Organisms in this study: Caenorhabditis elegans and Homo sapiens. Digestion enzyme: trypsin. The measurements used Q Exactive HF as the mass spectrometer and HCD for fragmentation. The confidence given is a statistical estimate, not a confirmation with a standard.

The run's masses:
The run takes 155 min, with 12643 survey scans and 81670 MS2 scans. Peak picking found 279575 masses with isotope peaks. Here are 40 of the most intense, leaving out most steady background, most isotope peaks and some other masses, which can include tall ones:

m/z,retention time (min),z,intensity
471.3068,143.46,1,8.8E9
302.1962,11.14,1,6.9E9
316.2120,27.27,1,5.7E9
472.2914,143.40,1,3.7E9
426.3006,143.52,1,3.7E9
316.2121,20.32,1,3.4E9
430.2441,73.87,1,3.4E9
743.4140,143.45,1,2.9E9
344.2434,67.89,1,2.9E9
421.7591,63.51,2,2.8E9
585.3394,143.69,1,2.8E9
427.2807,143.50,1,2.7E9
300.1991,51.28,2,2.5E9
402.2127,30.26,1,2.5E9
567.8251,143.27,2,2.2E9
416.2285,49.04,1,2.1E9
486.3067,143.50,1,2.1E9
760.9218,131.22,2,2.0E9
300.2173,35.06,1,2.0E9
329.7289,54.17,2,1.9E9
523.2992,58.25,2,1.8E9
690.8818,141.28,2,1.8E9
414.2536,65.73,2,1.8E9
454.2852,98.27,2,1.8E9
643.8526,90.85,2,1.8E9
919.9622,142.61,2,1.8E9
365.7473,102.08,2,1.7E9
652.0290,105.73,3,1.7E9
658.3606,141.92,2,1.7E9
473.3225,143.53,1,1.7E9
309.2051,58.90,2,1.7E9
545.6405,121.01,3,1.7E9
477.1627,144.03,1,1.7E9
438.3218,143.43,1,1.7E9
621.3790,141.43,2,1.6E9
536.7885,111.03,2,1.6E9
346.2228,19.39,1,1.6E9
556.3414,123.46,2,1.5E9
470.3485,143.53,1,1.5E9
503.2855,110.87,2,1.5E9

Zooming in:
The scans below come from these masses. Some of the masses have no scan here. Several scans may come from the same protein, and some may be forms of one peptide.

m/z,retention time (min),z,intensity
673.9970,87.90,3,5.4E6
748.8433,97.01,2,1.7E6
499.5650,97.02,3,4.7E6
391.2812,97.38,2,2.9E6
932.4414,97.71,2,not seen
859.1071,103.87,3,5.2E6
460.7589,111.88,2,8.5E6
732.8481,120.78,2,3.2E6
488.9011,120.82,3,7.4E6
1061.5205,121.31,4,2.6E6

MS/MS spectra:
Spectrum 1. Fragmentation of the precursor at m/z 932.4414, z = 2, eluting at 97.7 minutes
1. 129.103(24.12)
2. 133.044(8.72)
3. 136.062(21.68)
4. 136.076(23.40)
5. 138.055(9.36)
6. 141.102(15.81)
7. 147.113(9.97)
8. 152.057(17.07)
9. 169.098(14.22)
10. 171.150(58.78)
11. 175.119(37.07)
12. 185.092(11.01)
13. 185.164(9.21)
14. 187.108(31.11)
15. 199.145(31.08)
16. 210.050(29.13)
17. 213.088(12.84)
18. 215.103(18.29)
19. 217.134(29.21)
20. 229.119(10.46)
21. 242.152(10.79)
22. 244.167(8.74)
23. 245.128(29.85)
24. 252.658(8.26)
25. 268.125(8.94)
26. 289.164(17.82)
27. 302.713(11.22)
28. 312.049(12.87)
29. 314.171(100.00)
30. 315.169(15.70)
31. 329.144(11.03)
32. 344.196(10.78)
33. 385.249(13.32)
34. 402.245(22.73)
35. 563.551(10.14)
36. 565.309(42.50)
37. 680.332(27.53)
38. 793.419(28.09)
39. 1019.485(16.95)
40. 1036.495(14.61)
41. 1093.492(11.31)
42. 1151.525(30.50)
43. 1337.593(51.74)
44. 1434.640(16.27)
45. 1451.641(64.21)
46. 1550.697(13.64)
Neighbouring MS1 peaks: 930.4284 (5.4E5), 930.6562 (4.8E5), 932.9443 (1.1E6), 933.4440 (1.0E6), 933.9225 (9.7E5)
Explained peaks:
m/z 136.08: immonium Y
m/z 171.15: a2
m/z 175.12: y1
m/z 187.11: int VD-CO
m/z 199.15: b2
m/z 215.10: int VD
m/z 229.12: int DI
m/z 289.16: y2
m/z 314.17: b3
m/z 329.14: int DVN
m/z 402.25: y3
m/z 565.31: y4
m/z 680.33: y5
m/z 793.42: y6
m/z 1019.49: y8-NH3
m/z 1036.50: y8
m/z 1151.53: y9
m/z 1337.59: y11
m/z 1451.64: y12
m/z 1550.70: y13
Best candidate: VVDVNGEDQDIDYLNR, very strong, 99%
Protein: Lamin-1 (lmn-1, Q21443)

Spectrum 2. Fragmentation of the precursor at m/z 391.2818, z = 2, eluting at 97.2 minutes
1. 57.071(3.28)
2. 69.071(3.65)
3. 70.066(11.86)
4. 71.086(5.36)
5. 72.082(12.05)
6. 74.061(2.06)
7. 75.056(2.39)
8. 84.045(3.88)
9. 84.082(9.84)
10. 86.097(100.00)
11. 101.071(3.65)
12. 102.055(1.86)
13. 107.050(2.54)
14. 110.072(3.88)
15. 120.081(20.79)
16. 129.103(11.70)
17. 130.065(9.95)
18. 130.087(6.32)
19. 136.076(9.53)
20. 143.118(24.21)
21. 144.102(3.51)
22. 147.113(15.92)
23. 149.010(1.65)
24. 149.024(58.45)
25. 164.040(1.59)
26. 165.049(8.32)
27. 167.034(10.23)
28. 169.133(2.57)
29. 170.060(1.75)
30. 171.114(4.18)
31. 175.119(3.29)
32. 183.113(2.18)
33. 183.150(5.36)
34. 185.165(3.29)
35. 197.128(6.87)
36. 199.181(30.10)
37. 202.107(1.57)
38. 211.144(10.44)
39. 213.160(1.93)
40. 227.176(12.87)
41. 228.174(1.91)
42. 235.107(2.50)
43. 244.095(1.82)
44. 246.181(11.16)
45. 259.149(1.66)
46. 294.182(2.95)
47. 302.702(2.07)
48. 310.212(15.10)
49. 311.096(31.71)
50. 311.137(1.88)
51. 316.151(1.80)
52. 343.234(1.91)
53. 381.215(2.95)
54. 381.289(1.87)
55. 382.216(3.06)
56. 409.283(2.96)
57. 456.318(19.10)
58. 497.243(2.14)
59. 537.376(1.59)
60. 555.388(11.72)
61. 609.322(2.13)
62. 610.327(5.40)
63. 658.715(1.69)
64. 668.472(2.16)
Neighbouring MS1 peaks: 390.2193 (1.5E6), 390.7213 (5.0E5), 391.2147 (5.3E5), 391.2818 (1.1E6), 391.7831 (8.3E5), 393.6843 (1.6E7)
Explained peaks:
m/z 70.07: immonium P
m/z 72.08: immonium V
m/z 84.08: immonium K-NH3
m/z 86.10: immonium L/I
m/z 129.10: y1-H2O
m/z 130.09: y1-NH3
m/z 147.11: y1
m/z 169.13: int VP-CO
m/z 183.15: int PI-CO
m/z 185.17: int IV-CO
m/z 197.13: int VP
m/z 199.18: a2
m/z 211.14: int PI
m/z 213.16: int IV
m/z 227.18: b2
m/z 246.18: y2
m/z 310.21: int IVP
m/z 409.28: int VPIV
m/z 456.32: y4
m/z 555.39: y5
m/z 668.47: y6
Best candidate: IIVPIVK, weak, 40%; alternatively IIVPLVK, weak, 40%
I/L variants: identical fragment masses.
Protein: Signal peptidase complex subunit 2 (spcs-2, Q9XWW1), if the peptide is right

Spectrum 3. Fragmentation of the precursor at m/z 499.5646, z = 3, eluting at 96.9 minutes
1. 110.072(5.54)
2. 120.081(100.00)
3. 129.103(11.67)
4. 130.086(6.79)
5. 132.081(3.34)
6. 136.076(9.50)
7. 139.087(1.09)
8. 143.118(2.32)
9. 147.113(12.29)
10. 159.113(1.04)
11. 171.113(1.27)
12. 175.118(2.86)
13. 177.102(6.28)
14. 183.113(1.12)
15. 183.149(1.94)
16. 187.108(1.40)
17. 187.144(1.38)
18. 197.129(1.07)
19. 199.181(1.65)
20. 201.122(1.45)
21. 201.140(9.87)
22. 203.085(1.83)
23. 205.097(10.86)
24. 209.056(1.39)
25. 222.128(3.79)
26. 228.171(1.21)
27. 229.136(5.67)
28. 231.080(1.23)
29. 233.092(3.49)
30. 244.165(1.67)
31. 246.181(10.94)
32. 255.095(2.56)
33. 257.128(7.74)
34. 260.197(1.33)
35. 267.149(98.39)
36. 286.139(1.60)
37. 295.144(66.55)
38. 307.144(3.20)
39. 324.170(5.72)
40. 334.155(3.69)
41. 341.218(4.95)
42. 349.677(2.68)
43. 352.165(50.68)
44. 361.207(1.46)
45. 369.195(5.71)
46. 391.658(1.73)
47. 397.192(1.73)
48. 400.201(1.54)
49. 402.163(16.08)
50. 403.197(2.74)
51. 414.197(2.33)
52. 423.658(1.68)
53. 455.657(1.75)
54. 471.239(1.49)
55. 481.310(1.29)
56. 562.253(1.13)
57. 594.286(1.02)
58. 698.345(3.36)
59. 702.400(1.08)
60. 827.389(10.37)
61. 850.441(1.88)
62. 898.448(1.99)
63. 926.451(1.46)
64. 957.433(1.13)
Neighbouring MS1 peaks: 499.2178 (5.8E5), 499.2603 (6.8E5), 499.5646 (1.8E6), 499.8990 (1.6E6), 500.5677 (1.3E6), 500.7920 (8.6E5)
Explained peaks:
m/z 110.07: immonium H
m/z 120.08: immonium F
m/z 129.10: y1-H2O
m/z 130.09: y1-NH3
m/z 147.11: y1
m/z 228.17: y2-H2O
m/z 229.14: y4-NH3²⁺
m/z 231.08: b2-CH4SO
m/z 246.18: y2
m/z 361.21: y3
m/z 455.66: b7²⁺
m/z 702.40: y6
Best candidate: M(ox)M(ox)SEFHDLLDVK, strong, 90%
Protein: Lamin-1 (lmn-1, Q21443)

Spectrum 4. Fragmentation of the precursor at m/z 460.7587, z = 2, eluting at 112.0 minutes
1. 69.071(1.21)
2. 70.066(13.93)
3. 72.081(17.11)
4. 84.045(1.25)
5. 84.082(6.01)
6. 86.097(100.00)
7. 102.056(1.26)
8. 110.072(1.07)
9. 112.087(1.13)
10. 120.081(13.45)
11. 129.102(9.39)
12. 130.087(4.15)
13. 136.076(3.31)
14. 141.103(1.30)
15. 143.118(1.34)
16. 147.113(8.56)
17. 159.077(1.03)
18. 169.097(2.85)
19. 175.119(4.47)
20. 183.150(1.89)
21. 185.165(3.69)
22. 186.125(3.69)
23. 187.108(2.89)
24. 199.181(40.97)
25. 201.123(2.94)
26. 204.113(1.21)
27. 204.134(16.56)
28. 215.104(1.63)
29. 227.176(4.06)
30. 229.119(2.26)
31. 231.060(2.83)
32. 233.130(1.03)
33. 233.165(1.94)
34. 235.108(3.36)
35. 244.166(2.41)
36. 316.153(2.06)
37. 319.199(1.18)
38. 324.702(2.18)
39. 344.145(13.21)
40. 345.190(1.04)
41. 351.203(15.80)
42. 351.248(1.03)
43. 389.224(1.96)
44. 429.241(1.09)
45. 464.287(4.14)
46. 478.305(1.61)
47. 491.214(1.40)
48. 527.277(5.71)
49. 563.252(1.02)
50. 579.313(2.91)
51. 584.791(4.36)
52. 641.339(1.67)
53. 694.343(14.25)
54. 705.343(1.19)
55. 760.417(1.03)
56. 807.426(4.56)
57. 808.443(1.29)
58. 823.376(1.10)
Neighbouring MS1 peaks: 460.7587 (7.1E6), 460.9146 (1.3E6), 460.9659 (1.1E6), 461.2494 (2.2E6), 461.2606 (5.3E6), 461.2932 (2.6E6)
Explained peaks:
m/z 84.08: immonium K-NH3
m/z 86.10: immonium L/I
m/z 120.08: immonium F
m/z 129.10: y1-H2O
m/z 130.09: y1-NH3
m/z 147.11: y1
m/z 186.13: y2-H2O
m/z 187.11: y2-NH3
m/z 199.18: a2
m/z 201.12: int ID-CO
m/z 204.13: y2
m/z 227.18: b2
m/z 229.12: int ID
m/z 231.06: int DD
m/z 344.15: int IDD
m/z 351.20: y3
m/z 464.29: y4
m/z 491.21: int DDLF
m/z 579.31: y5
m/z 694.34: y6
m/z 807.43: y7
Best candidate: LIDDLFGK, very strong, 99%
Protein: Phosphoprotein (C05C12.5, Q17648)

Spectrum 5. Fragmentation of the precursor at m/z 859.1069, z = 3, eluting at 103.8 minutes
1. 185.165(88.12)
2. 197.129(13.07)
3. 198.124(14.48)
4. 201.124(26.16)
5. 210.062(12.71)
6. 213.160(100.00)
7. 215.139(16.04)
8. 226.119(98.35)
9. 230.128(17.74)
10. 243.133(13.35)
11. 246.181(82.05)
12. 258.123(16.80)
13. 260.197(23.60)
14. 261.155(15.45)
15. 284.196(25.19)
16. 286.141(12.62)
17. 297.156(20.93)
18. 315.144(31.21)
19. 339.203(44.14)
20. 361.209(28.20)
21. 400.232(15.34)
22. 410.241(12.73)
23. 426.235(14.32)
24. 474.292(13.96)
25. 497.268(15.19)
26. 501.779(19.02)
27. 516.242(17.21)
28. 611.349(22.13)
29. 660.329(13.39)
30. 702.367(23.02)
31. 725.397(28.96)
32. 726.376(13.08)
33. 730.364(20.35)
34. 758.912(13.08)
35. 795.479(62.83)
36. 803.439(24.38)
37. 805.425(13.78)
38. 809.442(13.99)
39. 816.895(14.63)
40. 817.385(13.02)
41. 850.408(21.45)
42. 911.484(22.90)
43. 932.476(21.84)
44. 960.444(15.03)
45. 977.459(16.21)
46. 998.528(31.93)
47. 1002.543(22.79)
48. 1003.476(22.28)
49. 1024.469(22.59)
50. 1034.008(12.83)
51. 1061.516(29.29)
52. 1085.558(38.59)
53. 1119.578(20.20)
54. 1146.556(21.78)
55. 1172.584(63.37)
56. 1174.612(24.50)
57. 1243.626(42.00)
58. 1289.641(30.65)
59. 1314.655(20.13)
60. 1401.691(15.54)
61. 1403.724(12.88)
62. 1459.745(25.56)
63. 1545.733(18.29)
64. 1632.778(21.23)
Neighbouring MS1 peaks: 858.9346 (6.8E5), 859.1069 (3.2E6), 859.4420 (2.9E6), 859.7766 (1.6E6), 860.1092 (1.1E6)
Explained peaks:
m/z 185.17: a2
m/z 198.12: int PQ-CO
m/z 201.12: int LS
m/z 213.16: b2
m/z 226.12: int PQ
m/z 246.18: y2
m/z 284.20: b3
m/z 297.16: int APQ
m/z 339.20: int PQL
m/z 361.21: y3
m/z 410.24: int APQL
m/z 426.24: int PQLS
m/z 474.29: y4
m/z 497.27: int PQLSA
m/z 611.35: y5
m/z 725.40: y6
m/z 816.90: y17²⁺
m/z 911.48: y8
m/z 977.46: y20²⁺
m/z 998.53: y9
m/z 1034.01: y21²⁺
m/z 1085.56: y10
m/z 1146.56: y23²⁺
m/z 1172.58: y11
m/z 1174.61: b12
m/z 1243.63: y12
m/z 1314.66: y13
m/z 1401.69: y14
m/z 1403.72: b15
m/z 1545.73: y16
m/z 1632.78: y17
Best candidate: IVAPQLSAYSGSSAASSSSVNHIDVK, very strong, 99%
Protein: Phosphoprotein (C05C12.5, Q17648)
Probable second peptide in the scan: WAGLDLEEGTIRDNK/2 at m/z 858.93, with b2 258.12, y2 261.16, b3 315.14, y7 803.44, y8 932.48, y9 1061.52, y13 1459.75

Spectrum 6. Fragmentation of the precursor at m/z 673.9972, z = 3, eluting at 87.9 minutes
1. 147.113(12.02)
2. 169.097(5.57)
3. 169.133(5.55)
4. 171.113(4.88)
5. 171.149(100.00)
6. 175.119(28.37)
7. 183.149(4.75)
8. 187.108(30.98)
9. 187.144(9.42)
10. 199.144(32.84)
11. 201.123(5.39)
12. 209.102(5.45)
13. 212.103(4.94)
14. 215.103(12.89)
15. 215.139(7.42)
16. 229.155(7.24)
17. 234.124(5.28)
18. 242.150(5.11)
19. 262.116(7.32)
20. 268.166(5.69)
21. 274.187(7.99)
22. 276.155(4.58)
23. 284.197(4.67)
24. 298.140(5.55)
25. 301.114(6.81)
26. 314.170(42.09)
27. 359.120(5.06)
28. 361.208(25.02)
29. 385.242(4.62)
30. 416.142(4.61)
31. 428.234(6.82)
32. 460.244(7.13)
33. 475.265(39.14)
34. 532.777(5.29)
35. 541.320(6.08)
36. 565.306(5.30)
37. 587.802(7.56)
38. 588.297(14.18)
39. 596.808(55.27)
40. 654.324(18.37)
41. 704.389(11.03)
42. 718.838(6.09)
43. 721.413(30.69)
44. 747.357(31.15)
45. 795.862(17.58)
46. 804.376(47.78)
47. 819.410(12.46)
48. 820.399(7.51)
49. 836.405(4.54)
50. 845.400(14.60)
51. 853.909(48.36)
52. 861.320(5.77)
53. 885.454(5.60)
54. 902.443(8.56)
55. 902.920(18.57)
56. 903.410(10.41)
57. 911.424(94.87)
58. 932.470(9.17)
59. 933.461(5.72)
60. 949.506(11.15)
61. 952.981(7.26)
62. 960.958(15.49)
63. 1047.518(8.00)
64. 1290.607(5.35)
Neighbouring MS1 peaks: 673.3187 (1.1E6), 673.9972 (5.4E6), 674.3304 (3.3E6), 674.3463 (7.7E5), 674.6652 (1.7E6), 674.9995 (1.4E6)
Relative to scan 1, the neutral mass is about 156.10 Da heavier. Recurring here: scan 1's b2, b3 and y1. Moved by the same mass: that scan's y4 to 721.41 (y5 here).
Explained peaks:
m/z 171.15: a2
m/z 175.12: y1
m/z 187.11: int VD-CO
m/z 199.14: b2
m/z 215.10: int VD
m/z 301.11: int NGE
m/z 314.17: b3
m/z 359.12: int DQD
m/z 361.21: y5²⁺
m/z 416.14: int NGED
m/z 428.23: y3-NH3
m/z 475.27: y7²⁺
m/z 532.78: y8²⁺
m/z 541.32: y4-NH3
m/z 587.80: y9-H2O²⁺
m/z 588.30: y9-NH3²⁺
m/z 596.81: y9²⁺
m/z 654.32: y10²⁺
m/z 704.39: y5-NH3
m/z 718.84: y11²⁺
m/z 721.41: y5
m/z 747.36: y12²⁺
m/z 795.86: y13-NH3²⁺
m/z 804.38: y13²⁺
m/z 819.41: y6-NH3
m/z 845.40: y14-NH3²⁺
m/z 853.91: y14²⁺
m/z 911.42: y15²⁺
m/z 960.96: y16²⁺
m/z 1047.52: y8-NH3
m/z 1290.61: y10-NH3
Best candidate: VVDVNGEDQDIDYLNRR, very strong, 99%
Protein: Lamin-1 (lmn-1, Q21443)

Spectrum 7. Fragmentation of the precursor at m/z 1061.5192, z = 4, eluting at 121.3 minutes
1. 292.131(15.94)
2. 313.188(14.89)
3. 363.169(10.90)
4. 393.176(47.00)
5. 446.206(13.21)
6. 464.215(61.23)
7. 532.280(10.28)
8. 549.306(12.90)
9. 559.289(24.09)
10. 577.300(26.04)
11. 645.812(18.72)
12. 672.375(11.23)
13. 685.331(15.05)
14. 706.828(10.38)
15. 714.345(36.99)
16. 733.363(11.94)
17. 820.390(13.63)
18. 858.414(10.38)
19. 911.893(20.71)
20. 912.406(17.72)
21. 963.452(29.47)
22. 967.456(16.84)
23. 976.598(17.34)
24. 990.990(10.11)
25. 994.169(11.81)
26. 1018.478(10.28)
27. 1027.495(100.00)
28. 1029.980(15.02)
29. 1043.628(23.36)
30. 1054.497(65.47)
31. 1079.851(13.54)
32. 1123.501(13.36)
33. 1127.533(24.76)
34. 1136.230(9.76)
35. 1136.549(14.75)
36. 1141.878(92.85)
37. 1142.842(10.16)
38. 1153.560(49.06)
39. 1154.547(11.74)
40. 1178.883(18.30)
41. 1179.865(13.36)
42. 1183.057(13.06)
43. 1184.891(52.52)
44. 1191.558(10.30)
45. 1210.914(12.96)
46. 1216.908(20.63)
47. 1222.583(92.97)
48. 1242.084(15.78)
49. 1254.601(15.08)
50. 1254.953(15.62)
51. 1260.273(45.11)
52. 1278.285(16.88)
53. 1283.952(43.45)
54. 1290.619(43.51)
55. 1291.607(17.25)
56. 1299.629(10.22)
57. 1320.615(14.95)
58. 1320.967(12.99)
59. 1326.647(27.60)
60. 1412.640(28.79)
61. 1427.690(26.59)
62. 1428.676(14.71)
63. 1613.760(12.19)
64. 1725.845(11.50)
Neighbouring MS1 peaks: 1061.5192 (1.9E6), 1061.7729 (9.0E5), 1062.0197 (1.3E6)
Explained peaks:
m/z 292.13: int YQ
m/z 313.19: int QAL
m/z 363.17: int YQA
m/z 393.18: b3
m/z 446.21: b4-H2O
m/z 464.22: b4
m/z 532.28: y5
m/z 549.31: a5
m/z 559.29: b5-H2O
m/z 577.30: b5
m/z 645.81: y13²⁺
m/z 672.38: b6-H2O
m/z 685.33: y20³⁺
m/z 714.35: y14²⁺
m/z 733.36: y8
m/z 820.39: y9
m/z 967.46: y10
m/z 1018.48: y20-H2O²⁺
m/z 1027.50: y20²⁺
m/z 1054.50: y11
m/z 1079.85: y30³⁺
m/z 1127.53: y22²⁺
m/z 1136.55: y12-NH3
m/z 1141.88: y32³⁺
m/z 1153.56: y12
m/z 1183.06: y23-NH3²⁺
m/z 1184.89: y33³⁺
m/z 1191.56: y23²⁺
m/z 1222.58: y34³⁺
m/z 1242.08: y24²⁺
m/z 1260.27: y35³⁺
m/z 1283.95: y36³⁺
m/z 1290.62: y13
m/z 1326.65: y37³⁺
m/z 1427.69: y14
m/z 1613.76: y16
Best candidate: TYQALLEGEEERLNLTQEAPQNTSVHHVSFSSGGASAQR with an M+1 precursor, strong, 95%
Protein: Lamin-1 (lmn-1, Q21443)

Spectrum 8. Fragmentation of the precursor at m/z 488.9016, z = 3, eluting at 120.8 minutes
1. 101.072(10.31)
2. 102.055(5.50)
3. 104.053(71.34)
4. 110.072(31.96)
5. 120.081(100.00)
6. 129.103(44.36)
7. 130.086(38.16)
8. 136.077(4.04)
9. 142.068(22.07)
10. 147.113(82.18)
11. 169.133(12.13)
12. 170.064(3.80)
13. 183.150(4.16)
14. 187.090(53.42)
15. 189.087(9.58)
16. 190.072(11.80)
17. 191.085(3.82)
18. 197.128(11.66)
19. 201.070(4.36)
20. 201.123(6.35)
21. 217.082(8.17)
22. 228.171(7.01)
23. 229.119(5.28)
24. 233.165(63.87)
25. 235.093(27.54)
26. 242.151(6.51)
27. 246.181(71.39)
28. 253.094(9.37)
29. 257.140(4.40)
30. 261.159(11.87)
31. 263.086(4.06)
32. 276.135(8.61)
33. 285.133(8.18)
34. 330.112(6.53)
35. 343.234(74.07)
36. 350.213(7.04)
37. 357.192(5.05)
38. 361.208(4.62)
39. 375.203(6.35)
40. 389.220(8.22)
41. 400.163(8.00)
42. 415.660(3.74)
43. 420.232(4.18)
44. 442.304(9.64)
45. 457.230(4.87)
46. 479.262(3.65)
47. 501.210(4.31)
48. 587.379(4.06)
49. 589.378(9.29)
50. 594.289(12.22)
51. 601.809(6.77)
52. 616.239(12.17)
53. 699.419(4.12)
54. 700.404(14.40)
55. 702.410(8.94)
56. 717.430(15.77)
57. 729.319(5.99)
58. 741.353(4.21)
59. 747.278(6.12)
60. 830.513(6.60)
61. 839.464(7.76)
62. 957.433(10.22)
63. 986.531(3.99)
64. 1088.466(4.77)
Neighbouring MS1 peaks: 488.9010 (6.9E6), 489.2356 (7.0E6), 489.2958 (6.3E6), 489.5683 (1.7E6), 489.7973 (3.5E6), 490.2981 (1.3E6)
Compared with scan 3, this peptide measures about 31.99 Da lighter. The peaks in common include scan 3's y1, y2, y3 and y6.
Explained peaks:
m/z 102.06: immonium E
m/z 104.05: immonium M
m/z 110.07: immonium H
m/z 120.08: immonium F
m/z 129.10: y1-H2O
m/z 130.09: y1-NH3
m/z 147.11: y1
m/z 189.09: int SE-CO
m/z 201.12: int DL-CO
m/z 217.08: int SE
m/z 228.17: y2-H2O
m/z 229.12: int DL
m/z 235.09: a2
m/z 246.18: y2
m/z 253.09: int HD
m/z 257.14: int FH-CO
m/z 263.09: b2
m/z 285.13: int FH
m/z 361.21: y3
m/z 400.16: int FHD
m/z 420.23: y7²⁺
m/z 457.23: int DLLD
m/z 479.26: int HDLL
m/z 501.21: int SEFH
m/z 587.38: y5
m/z 601.81: y10²⁺
m/z 702.41: y6
m/z 839.46: y7
m/z 986.53: y8
Best candidate: MMSEFHDLLDVK, very strong, 99%
Protein: Lamin-1 (lmn-1, Q21443)
Probable second peptide in the scan: FLQFVPVK/2 at m/z 489.30, with b2 261.16, y3 343.23, b3 389.22, y4 442.30, y6 717.43, y7 830.51

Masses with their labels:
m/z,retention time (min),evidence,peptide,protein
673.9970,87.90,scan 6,VVDVNGEDQDIDYLNRR,lmn-1
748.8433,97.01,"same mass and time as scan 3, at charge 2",M(ox)M(ox)SEFHDLLDVK,lmn-1
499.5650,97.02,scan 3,M(ox)M(ox)SEFHDLLDVK,lmn-1
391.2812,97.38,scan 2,IIVPIVK (only a guess),"spcs-2, if the peptide is right"
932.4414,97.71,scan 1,VVDVNGEDQDIDYLNR,lmn-1
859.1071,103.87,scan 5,IVAPQLSAYSGSSAASSSSVNHIDVK,C05C12.5
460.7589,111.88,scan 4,LIDDLFGK,C05C12.5
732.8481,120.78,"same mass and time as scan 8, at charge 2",MMSEFHDLLDVK,lmn-1
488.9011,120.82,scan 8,MMSEFHDLLDVK,lmn-1
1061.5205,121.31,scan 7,TYQALLEGEEERLNLTQEAPQNTSVHHVSFSSGGASAQR with an M+1 precursor,lmn-1

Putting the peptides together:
- Scans 1, 3, 6, 7 and 8: 4 peptides of Lamin-1 (lmn-1, Q21443). These scans cover residues 355-366, 375-413 and 420-436 of its 566 residues.
- Scans 4 and 5: 2 peptides of Phosphoprotein (C05C12.5, Q17648). These scans cover residues 68-93 and 128-135 of its 149 residues.